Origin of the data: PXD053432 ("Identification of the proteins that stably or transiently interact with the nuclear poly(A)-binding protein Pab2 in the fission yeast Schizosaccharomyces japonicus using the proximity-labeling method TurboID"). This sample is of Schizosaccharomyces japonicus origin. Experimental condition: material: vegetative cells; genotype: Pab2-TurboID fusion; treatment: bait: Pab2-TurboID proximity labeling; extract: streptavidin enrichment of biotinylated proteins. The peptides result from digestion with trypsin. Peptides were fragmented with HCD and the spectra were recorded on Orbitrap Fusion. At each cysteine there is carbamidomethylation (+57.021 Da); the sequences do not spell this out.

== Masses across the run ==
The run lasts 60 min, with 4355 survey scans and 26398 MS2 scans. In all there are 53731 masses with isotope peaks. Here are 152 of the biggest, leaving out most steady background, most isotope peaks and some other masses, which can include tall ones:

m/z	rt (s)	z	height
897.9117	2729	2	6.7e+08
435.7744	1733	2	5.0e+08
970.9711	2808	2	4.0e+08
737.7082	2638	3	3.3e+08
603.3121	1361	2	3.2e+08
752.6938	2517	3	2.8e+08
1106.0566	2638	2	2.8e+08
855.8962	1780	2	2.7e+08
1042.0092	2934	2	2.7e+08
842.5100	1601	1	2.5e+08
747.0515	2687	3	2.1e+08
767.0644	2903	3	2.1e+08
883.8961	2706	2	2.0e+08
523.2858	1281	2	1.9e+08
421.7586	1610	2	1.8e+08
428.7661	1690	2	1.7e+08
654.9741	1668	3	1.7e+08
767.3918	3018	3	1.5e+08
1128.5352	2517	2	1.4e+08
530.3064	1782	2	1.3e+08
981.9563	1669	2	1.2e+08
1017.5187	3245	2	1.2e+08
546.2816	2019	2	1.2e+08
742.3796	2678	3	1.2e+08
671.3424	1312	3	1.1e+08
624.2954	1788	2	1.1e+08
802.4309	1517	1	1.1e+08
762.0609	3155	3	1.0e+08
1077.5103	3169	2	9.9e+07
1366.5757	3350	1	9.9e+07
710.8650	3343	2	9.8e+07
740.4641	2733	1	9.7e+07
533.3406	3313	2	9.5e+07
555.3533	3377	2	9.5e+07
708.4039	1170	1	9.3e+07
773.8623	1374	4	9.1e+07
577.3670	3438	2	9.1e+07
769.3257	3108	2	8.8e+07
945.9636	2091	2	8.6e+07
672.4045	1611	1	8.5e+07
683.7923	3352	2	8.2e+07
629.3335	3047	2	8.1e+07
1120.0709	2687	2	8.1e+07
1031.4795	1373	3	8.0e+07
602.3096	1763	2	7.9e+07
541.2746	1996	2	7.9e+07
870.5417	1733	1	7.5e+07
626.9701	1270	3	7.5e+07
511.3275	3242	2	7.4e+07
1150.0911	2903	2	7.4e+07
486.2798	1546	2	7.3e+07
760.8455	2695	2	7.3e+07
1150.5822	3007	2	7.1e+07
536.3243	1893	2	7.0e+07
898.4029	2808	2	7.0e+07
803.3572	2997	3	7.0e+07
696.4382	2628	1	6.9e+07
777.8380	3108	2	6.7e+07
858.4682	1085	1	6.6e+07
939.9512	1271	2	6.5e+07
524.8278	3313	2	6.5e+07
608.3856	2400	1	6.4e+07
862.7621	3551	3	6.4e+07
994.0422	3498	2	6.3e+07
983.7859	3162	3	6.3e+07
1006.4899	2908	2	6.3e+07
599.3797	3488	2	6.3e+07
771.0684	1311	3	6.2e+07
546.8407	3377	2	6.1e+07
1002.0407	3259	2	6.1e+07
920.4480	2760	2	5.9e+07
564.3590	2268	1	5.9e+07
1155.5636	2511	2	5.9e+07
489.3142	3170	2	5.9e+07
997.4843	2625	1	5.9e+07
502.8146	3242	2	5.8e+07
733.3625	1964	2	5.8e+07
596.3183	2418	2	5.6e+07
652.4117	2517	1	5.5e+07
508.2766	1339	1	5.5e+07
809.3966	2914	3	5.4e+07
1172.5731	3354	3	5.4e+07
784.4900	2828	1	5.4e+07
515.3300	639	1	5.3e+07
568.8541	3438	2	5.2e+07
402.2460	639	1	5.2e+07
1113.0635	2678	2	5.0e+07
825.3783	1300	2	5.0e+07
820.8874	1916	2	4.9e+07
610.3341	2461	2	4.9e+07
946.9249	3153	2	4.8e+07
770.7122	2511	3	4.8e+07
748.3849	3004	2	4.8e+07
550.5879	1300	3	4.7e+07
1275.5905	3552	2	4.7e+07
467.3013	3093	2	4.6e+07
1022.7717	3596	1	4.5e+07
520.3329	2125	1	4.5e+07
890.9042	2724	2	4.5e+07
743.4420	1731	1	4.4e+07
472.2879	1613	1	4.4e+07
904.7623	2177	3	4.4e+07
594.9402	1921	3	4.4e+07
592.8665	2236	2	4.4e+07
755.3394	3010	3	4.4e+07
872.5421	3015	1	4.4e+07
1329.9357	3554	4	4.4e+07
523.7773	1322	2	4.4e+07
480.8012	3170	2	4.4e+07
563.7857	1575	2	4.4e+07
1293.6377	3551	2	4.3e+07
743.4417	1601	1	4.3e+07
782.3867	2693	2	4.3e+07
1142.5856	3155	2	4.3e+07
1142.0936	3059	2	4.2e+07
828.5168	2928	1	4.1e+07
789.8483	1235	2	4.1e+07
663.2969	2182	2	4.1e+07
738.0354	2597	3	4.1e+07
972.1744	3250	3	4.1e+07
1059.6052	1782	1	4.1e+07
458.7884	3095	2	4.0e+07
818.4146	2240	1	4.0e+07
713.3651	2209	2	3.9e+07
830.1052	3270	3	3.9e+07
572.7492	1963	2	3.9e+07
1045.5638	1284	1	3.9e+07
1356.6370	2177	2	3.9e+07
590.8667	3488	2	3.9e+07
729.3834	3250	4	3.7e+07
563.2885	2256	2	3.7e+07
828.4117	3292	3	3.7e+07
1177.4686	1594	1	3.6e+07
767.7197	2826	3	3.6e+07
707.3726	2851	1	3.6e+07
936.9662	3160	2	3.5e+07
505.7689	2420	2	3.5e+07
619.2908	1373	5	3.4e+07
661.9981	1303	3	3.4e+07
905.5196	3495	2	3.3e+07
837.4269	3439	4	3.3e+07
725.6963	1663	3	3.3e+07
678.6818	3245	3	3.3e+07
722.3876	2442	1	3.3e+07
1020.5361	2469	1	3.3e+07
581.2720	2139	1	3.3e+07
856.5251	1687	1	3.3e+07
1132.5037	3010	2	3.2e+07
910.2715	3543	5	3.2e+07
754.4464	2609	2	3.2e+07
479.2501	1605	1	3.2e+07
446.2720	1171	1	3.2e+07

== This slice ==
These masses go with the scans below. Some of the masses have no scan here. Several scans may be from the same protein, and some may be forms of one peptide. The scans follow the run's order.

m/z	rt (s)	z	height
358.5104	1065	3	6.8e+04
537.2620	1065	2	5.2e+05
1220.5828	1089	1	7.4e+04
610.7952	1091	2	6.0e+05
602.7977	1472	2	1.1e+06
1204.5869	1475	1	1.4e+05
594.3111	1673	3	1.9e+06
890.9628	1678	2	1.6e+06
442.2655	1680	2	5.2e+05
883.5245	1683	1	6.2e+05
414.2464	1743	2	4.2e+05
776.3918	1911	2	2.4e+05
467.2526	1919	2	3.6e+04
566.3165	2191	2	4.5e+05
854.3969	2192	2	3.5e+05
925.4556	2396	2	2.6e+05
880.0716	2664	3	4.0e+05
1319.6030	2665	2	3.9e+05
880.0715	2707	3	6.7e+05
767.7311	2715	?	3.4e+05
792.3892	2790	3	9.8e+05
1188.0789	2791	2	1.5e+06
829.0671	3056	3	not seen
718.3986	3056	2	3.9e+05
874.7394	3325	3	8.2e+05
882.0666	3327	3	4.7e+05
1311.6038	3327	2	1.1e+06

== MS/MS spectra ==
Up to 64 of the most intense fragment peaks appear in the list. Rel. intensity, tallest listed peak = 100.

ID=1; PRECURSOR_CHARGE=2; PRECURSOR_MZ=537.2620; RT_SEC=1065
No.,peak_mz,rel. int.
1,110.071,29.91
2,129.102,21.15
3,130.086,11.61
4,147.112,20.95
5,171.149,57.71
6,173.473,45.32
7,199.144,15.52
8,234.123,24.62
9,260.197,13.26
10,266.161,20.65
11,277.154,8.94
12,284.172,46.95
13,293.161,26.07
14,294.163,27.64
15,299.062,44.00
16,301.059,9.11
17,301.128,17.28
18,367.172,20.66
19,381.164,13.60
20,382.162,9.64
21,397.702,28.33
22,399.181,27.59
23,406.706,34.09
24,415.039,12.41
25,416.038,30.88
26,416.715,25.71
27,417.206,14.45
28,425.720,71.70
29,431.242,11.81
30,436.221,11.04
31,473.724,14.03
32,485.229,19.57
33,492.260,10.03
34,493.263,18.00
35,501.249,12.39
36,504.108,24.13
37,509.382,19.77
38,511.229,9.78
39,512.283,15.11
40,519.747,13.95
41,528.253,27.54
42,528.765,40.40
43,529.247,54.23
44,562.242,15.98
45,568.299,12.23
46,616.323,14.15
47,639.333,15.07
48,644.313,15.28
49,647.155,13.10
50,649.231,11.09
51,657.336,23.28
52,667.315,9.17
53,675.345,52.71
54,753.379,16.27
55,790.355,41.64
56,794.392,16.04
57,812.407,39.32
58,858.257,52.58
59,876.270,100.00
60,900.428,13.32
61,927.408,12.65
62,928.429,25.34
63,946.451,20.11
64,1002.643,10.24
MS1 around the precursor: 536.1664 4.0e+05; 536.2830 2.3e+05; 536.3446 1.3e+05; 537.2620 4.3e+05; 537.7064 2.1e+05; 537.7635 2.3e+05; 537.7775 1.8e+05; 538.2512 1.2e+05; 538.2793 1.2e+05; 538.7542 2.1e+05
Interpretation: NFHYIDHK (99%)
Source protein: ENTH/VHS domain-containing protein Ent3 (ent3, B6K1R5)
Marked peaks: 110.071: immonium H | 129.102: y1-H2O | 130.086: y1-NH3 | 147.112: y1 | 234.123: a2 | 266.161: y2-H2O | 284.172: y2 | 381.164: b3-H2O | 397.702: y6-H2O^2 | 399.181: b3 | 406.706: y6^2 | 512.283: y4 | 528.253: precursor-H2O^2 | 562.242: b4 | 657.336: y5-H2O | 675.345: y5 | 790.355: b6 | 794.392: y6-H2O | 812.407: y6 | 927.408: b7

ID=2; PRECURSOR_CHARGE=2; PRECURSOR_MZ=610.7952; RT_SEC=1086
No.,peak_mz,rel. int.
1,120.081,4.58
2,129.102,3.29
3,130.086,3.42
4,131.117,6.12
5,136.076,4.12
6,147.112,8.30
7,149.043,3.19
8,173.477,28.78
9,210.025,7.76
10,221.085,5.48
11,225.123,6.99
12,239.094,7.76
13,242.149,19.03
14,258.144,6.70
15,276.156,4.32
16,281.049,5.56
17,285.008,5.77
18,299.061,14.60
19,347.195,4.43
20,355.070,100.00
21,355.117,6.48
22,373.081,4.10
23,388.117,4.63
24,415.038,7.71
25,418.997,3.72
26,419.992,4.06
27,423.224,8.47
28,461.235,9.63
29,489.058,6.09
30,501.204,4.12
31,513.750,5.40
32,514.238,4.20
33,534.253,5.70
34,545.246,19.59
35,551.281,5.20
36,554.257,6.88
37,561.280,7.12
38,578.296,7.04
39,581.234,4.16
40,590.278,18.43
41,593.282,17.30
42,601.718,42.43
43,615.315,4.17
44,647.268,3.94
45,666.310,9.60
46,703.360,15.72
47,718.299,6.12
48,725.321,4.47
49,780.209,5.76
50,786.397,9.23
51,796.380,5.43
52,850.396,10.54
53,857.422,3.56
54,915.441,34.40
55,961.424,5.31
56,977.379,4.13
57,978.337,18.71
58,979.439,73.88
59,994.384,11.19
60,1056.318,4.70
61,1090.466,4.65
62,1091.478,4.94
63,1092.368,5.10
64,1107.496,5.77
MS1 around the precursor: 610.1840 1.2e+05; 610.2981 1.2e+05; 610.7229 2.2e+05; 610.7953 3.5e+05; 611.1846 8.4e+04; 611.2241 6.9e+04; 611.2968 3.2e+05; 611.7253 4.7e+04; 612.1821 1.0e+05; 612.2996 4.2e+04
Interpretation: IQEM(+15.99)IENAEK (99%)
Source protein: non-chaperonin molecular chaperone ATPase (SJAG_01874, B6JZ50)
Marked peaks: 129.102: y1-H2O | 130.086: y1-NH3 | 147.112: y1 | 225.123: b2-NH3 | 242.149: b2 | 258.144: y2-H2O | 276.156: y2 | 347.195: y3 | 461.235: y4 | 501.204: b4-NH3 | 545.246: y9-H2O^2 | 554.257: y9^2 | 590.278: y5 | 703.360: y6 | 786.397: y7-CH4SO | 850.396: y7 | 915.441: y8-CH4SO | 961.424: y8-H2O | 979.439: y8 | 1090.466: y9-NH3 | 1091.478: y9-NH3 M+1 | 1107.496: y9

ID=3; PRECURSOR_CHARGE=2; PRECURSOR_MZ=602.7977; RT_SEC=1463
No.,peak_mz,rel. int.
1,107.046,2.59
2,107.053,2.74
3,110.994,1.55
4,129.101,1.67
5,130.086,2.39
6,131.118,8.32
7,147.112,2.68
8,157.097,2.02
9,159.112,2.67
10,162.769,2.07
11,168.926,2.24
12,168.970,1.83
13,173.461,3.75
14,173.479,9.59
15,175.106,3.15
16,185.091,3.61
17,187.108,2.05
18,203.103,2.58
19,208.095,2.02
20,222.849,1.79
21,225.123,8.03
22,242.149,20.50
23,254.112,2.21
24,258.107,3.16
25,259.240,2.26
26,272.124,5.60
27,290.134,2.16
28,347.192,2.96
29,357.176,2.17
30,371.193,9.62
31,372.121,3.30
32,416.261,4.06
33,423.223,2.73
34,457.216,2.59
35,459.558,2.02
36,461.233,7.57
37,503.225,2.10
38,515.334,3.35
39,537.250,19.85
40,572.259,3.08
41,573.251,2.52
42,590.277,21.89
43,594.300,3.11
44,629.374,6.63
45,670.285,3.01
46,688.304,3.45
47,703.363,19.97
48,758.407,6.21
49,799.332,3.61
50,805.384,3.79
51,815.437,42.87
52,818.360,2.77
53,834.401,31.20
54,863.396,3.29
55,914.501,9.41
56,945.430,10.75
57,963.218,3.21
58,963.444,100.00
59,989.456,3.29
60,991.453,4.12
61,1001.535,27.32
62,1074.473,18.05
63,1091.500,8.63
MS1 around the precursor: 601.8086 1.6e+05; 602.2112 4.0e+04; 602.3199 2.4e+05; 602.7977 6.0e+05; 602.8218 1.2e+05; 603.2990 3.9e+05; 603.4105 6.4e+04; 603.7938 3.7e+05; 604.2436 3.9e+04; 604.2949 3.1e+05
Compared with scan 2, the neutral mass is about 16.00 Da lighter. Recurring here: scan 2's b2, y1, y3, y4, y5 and y6. Moved by the same mass: scan 2's y7 to 834.401, y8 to 963.444, y9 to 1091.500.
Interpretation: IQEMIENAEK (99%)
Source protein: non-chaperonin molecular chaperone ATPase (SJAG_01874, B6JZ50)
Marked peaks: 129.101: y1-H2O | 130.086: y1-NH3 | 147.112: y1 | 225.123: b2-NH3 | 242.149: b2 | 258.107: QE internal | 347.192: y3 | 357.176: IEN internal | 371.193: b3 | 461.233: y4 | 537.250: y9-H2O^2 | 573.251: y5-NH3 | 590.277: y5 | 703.363: y6 | 834.401: y7 | 945.430: y8-H2O | 963.444: y8 | 1074.473: y9-NH3 | 1091.500: y9

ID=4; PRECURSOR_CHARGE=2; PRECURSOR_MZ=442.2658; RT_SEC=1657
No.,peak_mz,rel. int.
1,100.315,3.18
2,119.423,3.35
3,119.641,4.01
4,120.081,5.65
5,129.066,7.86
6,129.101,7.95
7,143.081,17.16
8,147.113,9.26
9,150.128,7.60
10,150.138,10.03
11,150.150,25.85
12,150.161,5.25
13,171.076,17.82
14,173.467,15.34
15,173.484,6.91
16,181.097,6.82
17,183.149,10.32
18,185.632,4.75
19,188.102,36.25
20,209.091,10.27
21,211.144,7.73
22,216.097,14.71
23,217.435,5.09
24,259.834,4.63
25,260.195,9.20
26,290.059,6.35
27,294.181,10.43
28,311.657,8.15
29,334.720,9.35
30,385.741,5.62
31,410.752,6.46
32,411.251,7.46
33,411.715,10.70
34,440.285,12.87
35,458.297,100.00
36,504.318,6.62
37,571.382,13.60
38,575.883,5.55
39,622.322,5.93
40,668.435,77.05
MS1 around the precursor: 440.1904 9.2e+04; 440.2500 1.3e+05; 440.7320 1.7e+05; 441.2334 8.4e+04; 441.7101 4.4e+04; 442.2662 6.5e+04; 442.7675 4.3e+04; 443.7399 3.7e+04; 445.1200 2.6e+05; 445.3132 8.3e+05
Interpretation: NTPIPTIK (99%)
Source protein: non-chaperonin molecular chaperone ATPase (SJAG_01874, B6JZ50)
Marked peaks: 129.101: y1-H2O | 147.113: y1 | 183.149: PI-CO internal | 188.102: a2 | 211.144: PI internal | 216.097: b2 | 260.195: y2 | 334.720: y6^2 | 440.285: y4-H2O | 458.297: y4 | 571.382: y5 | 668.435: y6

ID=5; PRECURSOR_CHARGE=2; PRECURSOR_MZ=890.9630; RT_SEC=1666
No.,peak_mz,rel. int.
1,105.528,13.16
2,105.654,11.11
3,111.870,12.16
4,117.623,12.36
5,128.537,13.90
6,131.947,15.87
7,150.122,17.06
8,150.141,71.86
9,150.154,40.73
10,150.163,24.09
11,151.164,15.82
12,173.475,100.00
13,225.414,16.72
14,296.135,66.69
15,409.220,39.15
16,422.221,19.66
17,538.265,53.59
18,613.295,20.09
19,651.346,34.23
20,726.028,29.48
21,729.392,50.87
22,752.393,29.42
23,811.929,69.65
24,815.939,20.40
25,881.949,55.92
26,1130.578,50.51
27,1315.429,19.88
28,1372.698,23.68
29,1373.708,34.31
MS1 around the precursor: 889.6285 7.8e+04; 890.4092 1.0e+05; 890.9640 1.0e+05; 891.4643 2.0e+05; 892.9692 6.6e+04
Interpretation: SAHIEITNSVGHLSSTK (99%)
Source protein: non-chaperonin molecular chaperone ATPase (SJAG_01874, B6JZ50)
Marked peaks: 296.135: b3 | 409.220: b4 | 422.221: y4 | 538.265: b5 | 651.346: b6 | 729.392: y7 | 752.393: b7 | 811.929: y15^2 | 881.949: precursor-H2O^2 | 1130.578: y11 | 1372.698: y13 | 1373.708: y13 M+1

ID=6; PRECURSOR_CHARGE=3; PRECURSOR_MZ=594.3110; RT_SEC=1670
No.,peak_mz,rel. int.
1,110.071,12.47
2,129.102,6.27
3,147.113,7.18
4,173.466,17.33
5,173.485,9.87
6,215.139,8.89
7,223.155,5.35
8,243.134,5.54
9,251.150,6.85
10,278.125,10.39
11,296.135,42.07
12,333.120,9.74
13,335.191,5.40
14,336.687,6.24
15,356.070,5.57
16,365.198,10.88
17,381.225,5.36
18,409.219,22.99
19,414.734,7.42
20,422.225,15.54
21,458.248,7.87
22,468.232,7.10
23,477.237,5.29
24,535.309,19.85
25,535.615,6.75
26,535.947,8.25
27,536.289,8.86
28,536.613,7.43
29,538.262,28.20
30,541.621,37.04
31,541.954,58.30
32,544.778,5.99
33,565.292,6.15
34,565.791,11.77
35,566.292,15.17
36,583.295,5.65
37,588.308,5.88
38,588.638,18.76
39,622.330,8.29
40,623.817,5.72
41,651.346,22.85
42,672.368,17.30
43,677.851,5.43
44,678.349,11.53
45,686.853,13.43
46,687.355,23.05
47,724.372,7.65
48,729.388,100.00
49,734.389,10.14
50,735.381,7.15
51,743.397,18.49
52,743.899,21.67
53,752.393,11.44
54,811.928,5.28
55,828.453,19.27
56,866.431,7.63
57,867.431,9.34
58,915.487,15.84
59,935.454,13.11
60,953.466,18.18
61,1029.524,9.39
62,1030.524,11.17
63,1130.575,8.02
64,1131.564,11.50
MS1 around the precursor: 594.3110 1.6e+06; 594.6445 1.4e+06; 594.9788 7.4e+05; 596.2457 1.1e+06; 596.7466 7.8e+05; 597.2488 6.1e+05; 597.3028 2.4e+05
The same neutral mass as scan 5, at another charge and at about the same time. Recurring here: scan 5's b4, b5, b6, b7, y4, y7, y11 and y15^2.
Interpretation: SAHIEITNSVGHLSSTK (99%)
Source protein: non-chaperonin molecular chaperone ATPase (SJAG_01874, B6JZ50)
Marked peaks: 110.071: immonium H | 129.102: y1-H2O | 147.113: y1 | 215.139: IT internal | 223.155: HI-CO internal | 243.134: IE internal | 251.150: HI internal | 278.125: b3-H2O | 296.135: b3 | 335.191: y3 | 336.687: y6^2 | 365.198: y7^2 | 381.225: a4 | 409.219: b4 | 414.734: y8^2 | 422.225: y4 | 458.248: y9^2 | 468.232: b9-H2O^2 | 477.237: b9^2 | 535.309: y5 | 538.262: b5 | 541.621: y15^3 | 541.954: y15^3 M+1 | 565.791: y11^2 | 566.292: y11^2 M+1 | 588.308: precursor-H2O^3 | 588.638: precursor-NH3^3 | 622.330: y12^2 | 623.817: b12^2 | 651.346: b6 | 672.368: y6 | 677.851: y13-H2O^2 | 678.349: y13-NH3^2 | 686.853: y13^2 | 729.388: y7 | 734.389: b7-H2O | 743.397: y14^2 | 743.899: y14^2 M+1 | 752.393: b7 | 811.928: y15^2 | 828.453: y8 | 866.431: b8 | 915.487: y9 | 935.454: b9-H2O | 953.466: b9 | 1029.524: y10 | 1030.524: y10 M+1 | 1130.575: y11

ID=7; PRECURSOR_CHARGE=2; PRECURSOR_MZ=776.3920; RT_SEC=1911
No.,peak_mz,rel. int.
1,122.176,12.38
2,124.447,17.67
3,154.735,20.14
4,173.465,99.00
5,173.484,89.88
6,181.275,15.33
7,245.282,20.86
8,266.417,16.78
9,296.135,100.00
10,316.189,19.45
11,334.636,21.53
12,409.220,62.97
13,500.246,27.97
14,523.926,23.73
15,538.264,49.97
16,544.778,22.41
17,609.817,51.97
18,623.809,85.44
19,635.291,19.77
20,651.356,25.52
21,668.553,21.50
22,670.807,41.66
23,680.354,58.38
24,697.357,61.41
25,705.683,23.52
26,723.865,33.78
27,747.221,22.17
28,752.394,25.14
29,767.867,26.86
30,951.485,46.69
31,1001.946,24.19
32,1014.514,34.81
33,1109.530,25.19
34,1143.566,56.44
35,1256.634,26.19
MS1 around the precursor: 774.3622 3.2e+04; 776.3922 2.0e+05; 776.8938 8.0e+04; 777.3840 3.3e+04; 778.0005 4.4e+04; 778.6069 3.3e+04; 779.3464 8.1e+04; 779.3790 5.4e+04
Against scan 6, the neutral mass is about 229.14 Da lighter. Recurring here: that scan's b3, b4, b5, b6, b7 and b12^2. Shifted by that mass, divided by the ion's charge: scan 6's y7 to 500.246 (y5 here), y15^2 to 697.357 (y13^2 here).
Interpretation: SAHIEITNSVGHLSS (99%)
Source protein: non-chaperonin molecular chaperone ATPase (SJAG_01874, B6JZ50)
Marked peaks: 296.135: b3 | 409.220: b4 | 500.246: y5 | 538.264: b5 | 623.809: b12^2 | 651.356: b6 | 680.354: b13^2 | 697.357: y13^2 | 723.865: b14^2 | 752.394: b7 | 767.867: precursor-NH3^2 | 1014.514: y10 | 1143.566: y11 | 1256.634: y12

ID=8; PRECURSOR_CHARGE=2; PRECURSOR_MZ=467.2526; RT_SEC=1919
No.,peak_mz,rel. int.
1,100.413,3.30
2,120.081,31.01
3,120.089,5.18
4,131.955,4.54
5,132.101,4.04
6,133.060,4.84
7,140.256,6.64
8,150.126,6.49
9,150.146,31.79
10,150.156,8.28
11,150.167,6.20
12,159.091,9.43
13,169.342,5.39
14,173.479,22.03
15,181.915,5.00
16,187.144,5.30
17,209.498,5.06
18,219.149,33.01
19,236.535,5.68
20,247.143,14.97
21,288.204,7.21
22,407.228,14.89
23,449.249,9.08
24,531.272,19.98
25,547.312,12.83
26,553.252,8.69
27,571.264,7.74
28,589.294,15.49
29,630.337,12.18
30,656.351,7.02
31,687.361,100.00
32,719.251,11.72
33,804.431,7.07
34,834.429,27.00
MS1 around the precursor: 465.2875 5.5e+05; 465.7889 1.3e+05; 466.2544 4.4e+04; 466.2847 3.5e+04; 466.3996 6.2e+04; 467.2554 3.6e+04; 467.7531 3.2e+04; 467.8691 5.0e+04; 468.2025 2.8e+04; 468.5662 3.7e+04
Interpretation: VFGVVCPR (99%)
Source protein: non-chaperonin molecular chaperone ATPase (SJAG_01874, B6JZ50)
Marked peaks: 120.081: immonium F | 219.149: a2 | 247.143: b2 | 531.272: y4 | 630.337: y5 | 687.361: y6 | 834.429: y7

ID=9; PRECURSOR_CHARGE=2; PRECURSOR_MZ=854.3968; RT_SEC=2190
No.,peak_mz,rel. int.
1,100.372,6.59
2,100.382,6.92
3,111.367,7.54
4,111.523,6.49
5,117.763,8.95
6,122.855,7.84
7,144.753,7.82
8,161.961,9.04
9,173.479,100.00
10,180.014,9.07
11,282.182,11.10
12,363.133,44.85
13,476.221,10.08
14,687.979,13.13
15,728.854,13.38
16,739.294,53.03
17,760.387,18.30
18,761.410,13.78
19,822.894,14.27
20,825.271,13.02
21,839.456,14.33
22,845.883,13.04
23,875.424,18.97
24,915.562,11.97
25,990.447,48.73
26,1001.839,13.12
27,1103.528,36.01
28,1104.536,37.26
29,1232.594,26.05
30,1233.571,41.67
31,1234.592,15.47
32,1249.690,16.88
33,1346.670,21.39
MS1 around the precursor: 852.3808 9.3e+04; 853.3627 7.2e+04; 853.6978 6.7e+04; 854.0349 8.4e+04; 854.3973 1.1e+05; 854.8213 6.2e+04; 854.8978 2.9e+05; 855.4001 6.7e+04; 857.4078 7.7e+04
Interpretation: M(+15.99)SQLELDDANTDALR (90%)
Source protein: non-chaperonin molecular chaperone ATPase (SJAG_01874, B6JZ50)
Marked peaks: 363.133: b3 | 476.221: b4 | 728.854: y13-NH3^2 | 760.387: y7 | 845.883: precursor-NH3^2 | 875.424: y8 | 990.447: y9 | 1103.528: y10 | 1104.536: y10 M+1 | 1232.594: y11

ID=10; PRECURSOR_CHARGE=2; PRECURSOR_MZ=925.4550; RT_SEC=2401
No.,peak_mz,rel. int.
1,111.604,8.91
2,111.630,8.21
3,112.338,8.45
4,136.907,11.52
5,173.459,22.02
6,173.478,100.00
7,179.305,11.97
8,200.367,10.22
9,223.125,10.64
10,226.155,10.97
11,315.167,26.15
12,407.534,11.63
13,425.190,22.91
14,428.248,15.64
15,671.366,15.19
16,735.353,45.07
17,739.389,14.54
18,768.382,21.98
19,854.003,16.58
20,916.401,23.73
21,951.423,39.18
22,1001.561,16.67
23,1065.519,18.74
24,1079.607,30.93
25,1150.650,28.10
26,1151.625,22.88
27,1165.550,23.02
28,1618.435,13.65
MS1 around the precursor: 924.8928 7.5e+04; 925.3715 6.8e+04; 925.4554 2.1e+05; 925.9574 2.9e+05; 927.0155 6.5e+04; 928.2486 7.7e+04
Interpretation: ISNIEQTISEPNVMM(+15.99)K (50%); or ISNIEQTISEPNVM(+15.99)MK (40%)
The peaks do not settle the modification site.
Source protein: non-chaperonin molecular chaperone ATPase (SJAG_01874, B6JZ50)
Marked peaks, taking the likeliest candidate: 315.167: b3 | 425.190: y3 | 428.248: b4 | 735.353: y6 | 768.382: y13^2 | 951.423: y8 | 1165.550: y10

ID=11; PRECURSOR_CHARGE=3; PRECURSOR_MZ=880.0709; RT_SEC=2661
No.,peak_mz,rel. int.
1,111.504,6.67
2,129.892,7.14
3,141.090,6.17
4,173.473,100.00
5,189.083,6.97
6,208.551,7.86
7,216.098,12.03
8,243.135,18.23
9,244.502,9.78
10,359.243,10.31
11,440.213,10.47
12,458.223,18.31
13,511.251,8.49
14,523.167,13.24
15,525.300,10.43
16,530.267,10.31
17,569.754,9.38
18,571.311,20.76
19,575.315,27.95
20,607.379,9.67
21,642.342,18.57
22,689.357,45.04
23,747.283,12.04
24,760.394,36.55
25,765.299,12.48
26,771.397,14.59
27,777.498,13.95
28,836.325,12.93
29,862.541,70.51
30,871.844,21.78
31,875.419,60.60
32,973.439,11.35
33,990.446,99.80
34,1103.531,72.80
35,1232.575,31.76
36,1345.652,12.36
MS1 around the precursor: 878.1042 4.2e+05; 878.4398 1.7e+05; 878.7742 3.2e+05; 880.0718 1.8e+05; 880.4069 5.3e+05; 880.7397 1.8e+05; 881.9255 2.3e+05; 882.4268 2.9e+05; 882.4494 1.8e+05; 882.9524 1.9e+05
Compared with scan 9, the neutral mass is about 930.41 Da heavier. Shared peaks include scan 9's y7, y8, y9, y10 and y11.
Interpretation: IESQLAECM(+15.99)SQLELDDANTDALR (99%)
Source protein: non-chaperonin molecular chaperone ATPase (SJAG_01874, B6JZ50)
Marked peaks: 216.098: SQ internal | 243.135: b2 | 359.243: y3 | 440.213: b4-H2O | 458.223: b4 | 523.167: CM(+15.99)SQ internal | 571.311: b5 | 575.315: y5 | 642.342: b6 | 689.357: y6 | 760.394: y7 | 771.397: b7 | 875.419: y8 | 990.446: y9 | 1103.531: y10 | 1232.575: y11 | 1345.652: y12

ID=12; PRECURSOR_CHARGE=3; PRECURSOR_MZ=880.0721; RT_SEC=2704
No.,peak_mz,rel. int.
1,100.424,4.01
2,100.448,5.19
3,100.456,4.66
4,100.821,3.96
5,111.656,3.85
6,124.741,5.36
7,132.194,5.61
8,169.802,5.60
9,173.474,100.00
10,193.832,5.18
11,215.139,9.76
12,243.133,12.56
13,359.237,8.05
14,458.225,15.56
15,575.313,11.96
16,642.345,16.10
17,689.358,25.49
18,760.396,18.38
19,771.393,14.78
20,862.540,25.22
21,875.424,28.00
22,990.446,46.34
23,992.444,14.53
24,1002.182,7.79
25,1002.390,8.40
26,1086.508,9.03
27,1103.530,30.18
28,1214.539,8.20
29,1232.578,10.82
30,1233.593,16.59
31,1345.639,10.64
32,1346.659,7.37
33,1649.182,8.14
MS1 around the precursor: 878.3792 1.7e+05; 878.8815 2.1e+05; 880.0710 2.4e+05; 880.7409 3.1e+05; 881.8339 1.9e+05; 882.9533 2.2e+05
The same precursor as scan 11. Recurring here: that scan's y5, y6, y7, y8, y9, y10, y11 and y12.
Interpretation: IESQLAECM(+15.99)SQLELDDANTDALR (99%)
Source protein: non-chaperonin molecular chaperone ATPase (SJAG_01874, B6JZ50)
Marked peaks: 215.139: a2 | 243.133: b2 | 359.237: y3 | 458.225: b4 | 575.313: y5 | 642.345: b6 | 689.358: y6 | 760.396: y7 | 771.393: b7 | 875.424: y8 | 990.446: y9 | 1086.508: y10-NH3 | 1103.530: y10 | 1232.578: y11 | 1345.639: y12

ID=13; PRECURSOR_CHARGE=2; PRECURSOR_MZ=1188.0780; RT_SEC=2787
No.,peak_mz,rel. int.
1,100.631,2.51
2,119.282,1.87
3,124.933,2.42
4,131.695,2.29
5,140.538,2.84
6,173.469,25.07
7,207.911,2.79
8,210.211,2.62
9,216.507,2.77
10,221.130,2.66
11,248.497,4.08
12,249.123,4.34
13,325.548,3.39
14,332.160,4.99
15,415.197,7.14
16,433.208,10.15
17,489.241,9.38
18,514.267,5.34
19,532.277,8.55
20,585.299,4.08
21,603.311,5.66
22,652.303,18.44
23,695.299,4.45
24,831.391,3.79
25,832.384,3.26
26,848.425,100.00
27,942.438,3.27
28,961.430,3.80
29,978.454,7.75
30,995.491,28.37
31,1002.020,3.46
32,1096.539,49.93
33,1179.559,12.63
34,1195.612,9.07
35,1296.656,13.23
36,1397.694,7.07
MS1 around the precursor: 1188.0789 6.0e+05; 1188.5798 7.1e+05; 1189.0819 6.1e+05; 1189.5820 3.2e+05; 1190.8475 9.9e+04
Interpretation: TFTTVADNQTTVTFPVYQGER (90%)
Source protein: non-chaperonin molecular chaperone ATPase (SJAG_01874, B6JZ50)
Marked peaks: 221.130: a2 | 249.123: b2 | 332.160: b3-H2O | 433.208: b4-H2O | 489.241: y4 | 532.277: b5-H2O | 603.311: b6-H2O | 652.303: y5 | 831.391: y7-NH3 | 832.384: b8-H2O | 848.425: y7 | 961.430: b9-NH3 | 978.454: b9 | 995.491: y8 | 1096.539: y9 | 1179.559: precursor-NH3^2 | 1195.612: y10 | 1296.656: y11 | 1397.694: y12

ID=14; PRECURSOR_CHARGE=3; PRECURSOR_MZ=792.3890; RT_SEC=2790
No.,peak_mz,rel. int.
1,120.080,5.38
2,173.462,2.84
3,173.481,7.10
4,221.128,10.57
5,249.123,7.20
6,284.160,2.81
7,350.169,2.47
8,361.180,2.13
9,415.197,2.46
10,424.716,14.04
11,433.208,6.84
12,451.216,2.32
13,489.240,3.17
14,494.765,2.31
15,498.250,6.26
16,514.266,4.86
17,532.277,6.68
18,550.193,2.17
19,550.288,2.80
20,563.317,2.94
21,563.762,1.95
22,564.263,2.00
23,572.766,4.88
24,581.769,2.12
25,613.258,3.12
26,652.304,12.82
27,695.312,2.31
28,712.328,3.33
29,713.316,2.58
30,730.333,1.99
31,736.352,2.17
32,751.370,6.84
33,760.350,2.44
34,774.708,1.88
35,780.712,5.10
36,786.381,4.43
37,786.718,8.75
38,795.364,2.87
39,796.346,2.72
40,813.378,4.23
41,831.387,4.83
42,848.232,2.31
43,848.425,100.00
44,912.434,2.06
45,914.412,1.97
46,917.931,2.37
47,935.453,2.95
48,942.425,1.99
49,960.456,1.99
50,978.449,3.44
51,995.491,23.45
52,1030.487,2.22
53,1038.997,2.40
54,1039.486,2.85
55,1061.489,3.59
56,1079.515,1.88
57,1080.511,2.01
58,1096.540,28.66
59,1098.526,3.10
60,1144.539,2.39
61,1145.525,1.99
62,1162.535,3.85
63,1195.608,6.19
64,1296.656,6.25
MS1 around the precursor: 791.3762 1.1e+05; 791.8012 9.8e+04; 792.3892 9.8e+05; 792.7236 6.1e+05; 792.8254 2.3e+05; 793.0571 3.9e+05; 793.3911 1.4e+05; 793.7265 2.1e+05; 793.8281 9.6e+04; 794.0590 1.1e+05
The same neutral mass as scan 13, in a different charge state and at about the same time. Recurring here: that scan's b9, y4, y5, y7, y8, y9, y10 and y11.
Interpretation: TFTTVADNQTTVTFPVYQGER (99%)
Source protein: non-chaperonin molecular chaperone ATPase (SJAG_01874, B6JZ50)
Marked peaks: 120.080: immonium F | 221.128: a2 | 249.123: b2 | 350.169: b3 | 361.180: y3 | 424.716: y7^2 | 433.208: b4-H2O | 451.216: b4 | 489.240: y4 | 498.250: y8^2 | 532.277: b5-H2O | 550.288: b5 | 652.304: y5 | 736.352: b7 | 751.370: y6 | 786.381: precursor-H2O^3 | 786.718: precursor-NH3^3 | 848.425: y7 | 978.449: b9 | 995.491: y8 | 1061.489: b10-H2O | 1096.540: y9 | 1162.535: b11-H2O | 1195.608: y10 | 1296.656: y11

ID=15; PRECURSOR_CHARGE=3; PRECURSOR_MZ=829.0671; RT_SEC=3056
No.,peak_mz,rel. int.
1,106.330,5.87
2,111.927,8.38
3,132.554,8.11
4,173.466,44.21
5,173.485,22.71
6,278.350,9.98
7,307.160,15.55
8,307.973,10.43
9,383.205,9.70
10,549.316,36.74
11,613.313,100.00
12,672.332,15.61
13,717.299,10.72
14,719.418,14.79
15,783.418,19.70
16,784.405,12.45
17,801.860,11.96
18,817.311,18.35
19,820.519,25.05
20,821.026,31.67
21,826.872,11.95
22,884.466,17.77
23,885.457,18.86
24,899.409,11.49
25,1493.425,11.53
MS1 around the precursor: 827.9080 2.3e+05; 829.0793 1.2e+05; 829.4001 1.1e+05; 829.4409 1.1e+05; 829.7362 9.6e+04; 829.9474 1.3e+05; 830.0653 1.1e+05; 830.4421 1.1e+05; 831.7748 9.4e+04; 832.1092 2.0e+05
Interpretation: VNCAENEPLGEFQLTGIPPM(+15.99)PR (60%)
Source protein: non-chaperonin molecular chaperone ATPase (SJAG_01874, B6JZ50), if the peptide is right
Marked peaks: 307.160: y5^2 | 549.316: y5-CH4SO | 613.313: y5 | 672.332: PLGEFQ internal | 719.418: y7-CH4SO | 783.418: y7 | 817.311: b7 | 884.466: y8

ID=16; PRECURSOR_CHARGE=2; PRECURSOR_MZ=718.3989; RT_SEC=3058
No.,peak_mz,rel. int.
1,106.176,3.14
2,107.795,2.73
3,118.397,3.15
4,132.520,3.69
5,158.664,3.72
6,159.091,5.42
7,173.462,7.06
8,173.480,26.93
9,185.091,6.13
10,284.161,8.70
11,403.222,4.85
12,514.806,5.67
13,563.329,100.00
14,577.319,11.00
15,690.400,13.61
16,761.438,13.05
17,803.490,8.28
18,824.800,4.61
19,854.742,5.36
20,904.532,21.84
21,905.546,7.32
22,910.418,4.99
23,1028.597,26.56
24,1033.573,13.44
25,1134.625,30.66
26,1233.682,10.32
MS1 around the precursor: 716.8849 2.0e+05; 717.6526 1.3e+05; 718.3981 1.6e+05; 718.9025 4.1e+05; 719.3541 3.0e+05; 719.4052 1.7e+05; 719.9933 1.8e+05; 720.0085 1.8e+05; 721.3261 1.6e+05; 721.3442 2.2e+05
Interpretation: TTVTETILSETLK (99%)
Source protein: Pre-rRNA processing protein Esf1 (esf1, B6JWN6)
Marked peaks: 185.091: b2-H2O | 284.161: b3-H2O | 403.222: b4 | 577.319: y5 | 690.400: y6 | 803.490: y7 | 904.532: y8 | 1033.573: y9 | 1134.625: y10 | 1233.682: y11

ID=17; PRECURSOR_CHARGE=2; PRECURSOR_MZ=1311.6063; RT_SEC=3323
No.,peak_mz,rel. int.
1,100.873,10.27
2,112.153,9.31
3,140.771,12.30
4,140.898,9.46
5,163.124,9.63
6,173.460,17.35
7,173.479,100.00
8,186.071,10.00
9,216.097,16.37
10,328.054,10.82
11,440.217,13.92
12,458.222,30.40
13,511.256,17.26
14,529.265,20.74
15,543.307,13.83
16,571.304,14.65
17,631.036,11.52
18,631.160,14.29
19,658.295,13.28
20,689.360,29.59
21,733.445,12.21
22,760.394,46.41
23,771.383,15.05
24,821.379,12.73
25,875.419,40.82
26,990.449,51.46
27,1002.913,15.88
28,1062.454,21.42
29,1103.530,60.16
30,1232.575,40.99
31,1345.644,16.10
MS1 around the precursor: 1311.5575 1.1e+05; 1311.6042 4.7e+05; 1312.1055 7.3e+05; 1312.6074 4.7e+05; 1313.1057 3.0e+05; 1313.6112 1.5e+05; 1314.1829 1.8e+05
Compared with scan 11, the neutral mass is about 15.99 Da lighter. Shared peaks include scan 11's b7, y6, y7, y8, y9, y10, y11 and y12.
Interpretation: IESQLAECMSQLELDDANTDALR (99%)
Source protein: non-chaperonin molecular chaperone ATPase (SJAG_01874, B6JZ50)
Marked peaks: 216.097: SQ internal | 440.217: b4-H2O | 458.222: b4 | 571.304: b5 | 689.360: y6 | 760.394: y7 | 771.383: b7 | 875.419: y8 | 990.449: y9 | 1062.454: b9 | 1103.530: y10 | 1232.575: y11 | 1345.644: y12

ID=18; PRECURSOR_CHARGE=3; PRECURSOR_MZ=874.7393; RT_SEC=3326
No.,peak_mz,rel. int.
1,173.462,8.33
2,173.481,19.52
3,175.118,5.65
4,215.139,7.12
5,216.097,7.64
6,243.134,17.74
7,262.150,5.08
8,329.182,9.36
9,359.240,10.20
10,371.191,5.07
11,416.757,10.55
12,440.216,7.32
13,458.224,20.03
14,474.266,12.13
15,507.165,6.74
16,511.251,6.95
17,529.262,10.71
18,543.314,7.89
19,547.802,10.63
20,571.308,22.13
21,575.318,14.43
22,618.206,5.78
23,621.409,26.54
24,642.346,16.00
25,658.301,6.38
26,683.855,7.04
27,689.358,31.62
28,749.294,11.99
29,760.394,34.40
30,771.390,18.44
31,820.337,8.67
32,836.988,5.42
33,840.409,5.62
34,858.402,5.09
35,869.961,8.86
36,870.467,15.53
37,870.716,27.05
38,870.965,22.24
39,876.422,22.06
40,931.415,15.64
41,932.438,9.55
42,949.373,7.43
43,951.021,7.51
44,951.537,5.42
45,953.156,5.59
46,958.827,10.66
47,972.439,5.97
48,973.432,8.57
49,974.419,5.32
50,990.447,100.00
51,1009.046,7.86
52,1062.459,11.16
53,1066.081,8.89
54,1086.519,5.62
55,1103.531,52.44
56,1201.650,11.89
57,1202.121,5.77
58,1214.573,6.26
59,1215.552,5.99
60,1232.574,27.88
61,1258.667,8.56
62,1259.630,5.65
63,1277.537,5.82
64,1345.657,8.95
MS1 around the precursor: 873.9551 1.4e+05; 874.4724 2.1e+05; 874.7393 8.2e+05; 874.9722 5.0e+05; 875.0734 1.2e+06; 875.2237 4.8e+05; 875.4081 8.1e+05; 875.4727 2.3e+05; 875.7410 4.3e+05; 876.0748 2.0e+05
The same neutral mass as scan 17, at another charge and at about the same time. The peaks in common include scan 17's b7, b9, y6, y7, y9, y10, y11 and y12.
Interpretation: IESQLAECMSQLELDDANTDALR (99%)
Source protein: non-chaperonin molecular chaperone ATPase (SJAG_01874, B6JZ50)
Marked peaks: 175.118: y1 | 215.139: a2 | 216.097: SQ internal | 243.134: b2 | 329.182: SQL internal | 359.240: y3 | 371.191: QLE internal | 440.216: b4-H2O | 458.224: b4 | 474.266: y4 | 507.165: CMSQ internal | 543.314: a5 | 571.308: b5 | 575.318: y5 | 642.346: b6 | 689.358: y6 | 760.394: y7 | 771.390: b7 | 858.402: y8-NH3 | 931.415: b8 | 972.439: y9-H2O | 990.447: y9 | 1062.459: b9 | 1103.531: y10 | 1214.573: y11-H2O | 1215.552: y11-NH3 | 1232.574: y11 | 1277.537: b11 | 1345.657: y12

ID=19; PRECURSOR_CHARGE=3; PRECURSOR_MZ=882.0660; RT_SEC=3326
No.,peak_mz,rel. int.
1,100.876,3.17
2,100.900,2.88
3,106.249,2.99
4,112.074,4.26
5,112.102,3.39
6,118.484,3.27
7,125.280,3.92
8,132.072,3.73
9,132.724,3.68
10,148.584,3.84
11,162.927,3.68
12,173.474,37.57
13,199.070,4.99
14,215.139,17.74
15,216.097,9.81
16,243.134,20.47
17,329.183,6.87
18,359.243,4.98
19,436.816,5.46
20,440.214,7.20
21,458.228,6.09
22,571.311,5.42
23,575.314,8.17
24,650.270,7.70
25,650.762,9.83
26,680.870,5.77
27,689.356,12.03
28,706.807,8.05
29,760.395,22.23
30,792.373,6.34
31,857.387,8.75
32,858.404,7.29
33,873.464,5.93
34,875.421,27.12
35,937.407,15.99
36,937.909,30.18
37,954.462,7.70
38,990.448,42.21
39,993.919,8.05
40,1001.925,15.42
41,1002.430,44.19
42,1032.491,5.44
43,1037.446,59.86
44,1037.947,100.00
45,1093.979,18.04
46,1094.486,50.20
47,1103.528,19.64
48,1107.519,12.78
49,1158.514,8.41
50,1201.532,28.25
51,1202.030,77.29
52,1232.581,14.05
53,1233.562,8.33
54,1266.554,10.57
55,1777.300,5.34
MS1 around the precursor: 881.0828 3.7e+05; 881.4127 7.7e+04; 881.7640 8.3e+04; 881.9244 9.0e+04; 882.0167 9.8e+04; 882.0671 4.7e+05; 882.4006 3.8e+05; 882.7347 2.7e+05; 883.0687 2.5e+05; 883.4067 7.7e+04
Interpretation: unassigned

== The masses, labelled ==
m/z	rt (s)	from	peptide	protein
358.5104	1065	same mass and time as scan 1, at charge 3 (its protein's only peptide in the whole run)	NFHYIDHK	ent3 (rests on one peptide)
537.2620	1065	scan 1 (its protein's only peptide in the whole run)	NFHYIDHK	ent3 (rests on one peptide)
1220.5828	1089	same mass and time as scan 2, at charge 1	IQEM(+15.99)IENAEK	non-chaperonin molecular chaperone ATPase (B6JZ50)
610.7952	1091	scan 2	IQEM(+15.99)IENAEK	non-chaperonin molecular chaperone ATPase (B6JZ50)
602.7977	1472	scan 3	IQEMIENAEK	non-chaperonin molecular chaperone ATPase (B6JZ50)
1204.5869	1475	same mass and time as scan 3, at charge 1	IQEMIENAEK	non-chaperonin molecular chaperone ATPase (B6JZ50)
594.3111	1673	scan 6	SAHIEITNSVGHLSSTK	non-chaperonin molecular chaperone ATPase (B6JZ50)
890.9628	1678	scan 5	SAHIEITNSVGHLSSTK	non-chaperonin molecular chaperone ATPase (B6JZ50)
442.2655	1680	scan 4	NTPIPTIK	non-chaperonin molecular chaperone ATPase (B6JZ50)
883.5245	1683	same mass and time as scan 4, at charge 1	NTPIPTIK	non-chaperonin molecular chaperone ATPase (B6JZ50)
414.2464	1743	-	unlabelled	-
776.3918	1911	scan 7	SAHIEITNSVGHLSS	non-chaperonin molecular chaperone ATPase (B6JZ50)
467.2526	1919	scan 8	VFGVVCPR	non-chaperonin molecular chaperone ATPase (B6JZ50)
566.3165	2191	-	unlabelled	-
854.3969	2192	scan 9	M(+15.99)SQLELDDANTDALR	non-chaperonin molecular chaperone ATPase (B6JZ50)
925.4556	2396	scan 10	ISNIEQTISEPNVMM(+15.99)K (site uncertain)	non-chaperonin molecular chaperone ATPase (B6JZ50)
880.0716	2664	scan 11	IESQLAECM(+15.99)SQLELDDANTDALR	non-chaperonin molecular chaperone ATPase (B6JZ50)
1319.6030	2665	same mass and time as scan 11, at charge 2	IESQLAECM(+15.99)SQLELDDANTDALR	non-chaperonin molecular chaperone ATPase (B6JZ50)
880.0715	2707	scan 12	IESQLAECM(+15.99)SQLELDDANTDALR	non-chaperonin molecular chaperone ATPase (B6JZ50)
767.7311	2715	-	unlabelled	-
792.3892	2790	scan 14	TFTTVADNQTTVTFPVYQGER	non-chaperonin molecular chaperone ATPase (B6JZ50)
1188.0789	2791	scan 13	TFTTVADNQTTVTFPVYQGER	non-chaperonin molecular chaperone ATPase (B6JZ50)
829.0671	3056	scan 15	VNCAENEPLGEFQLTGIPPM(+15.99)PR (uncertain)	non-chaperonin molecular chaperone ATPase (B6JZ50), if the peptide is right
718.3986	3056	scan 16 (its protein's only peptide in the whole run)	TTVTETILSETLK	esf1 (rests on one peptide)
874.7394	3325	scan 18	IESQLAECMSQLELDDANTDALR	non-chaperonin molecular chaperone ATPase (B6JZ50)
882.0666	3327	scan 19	unlabelled	-
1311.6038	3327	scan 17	IESQLAECMSQLELDDANTDALR	non-chaperonin molecular chaperone ATPase (B6JZ50)

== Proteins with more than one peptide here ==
- Scans 2, 3, 4, 5, 6, 7, 8, 9, 10, 11, 12, 13, 14, 17 and 18: 9 peptides of non-chaperonin molecular chaperone ATPase (SJAG_01874, B6JZ50). These scans cover residues 412-427, 430-450, 501-527, 549-564 and 573-595 of its 613 residues. Scan 15 may belong here too.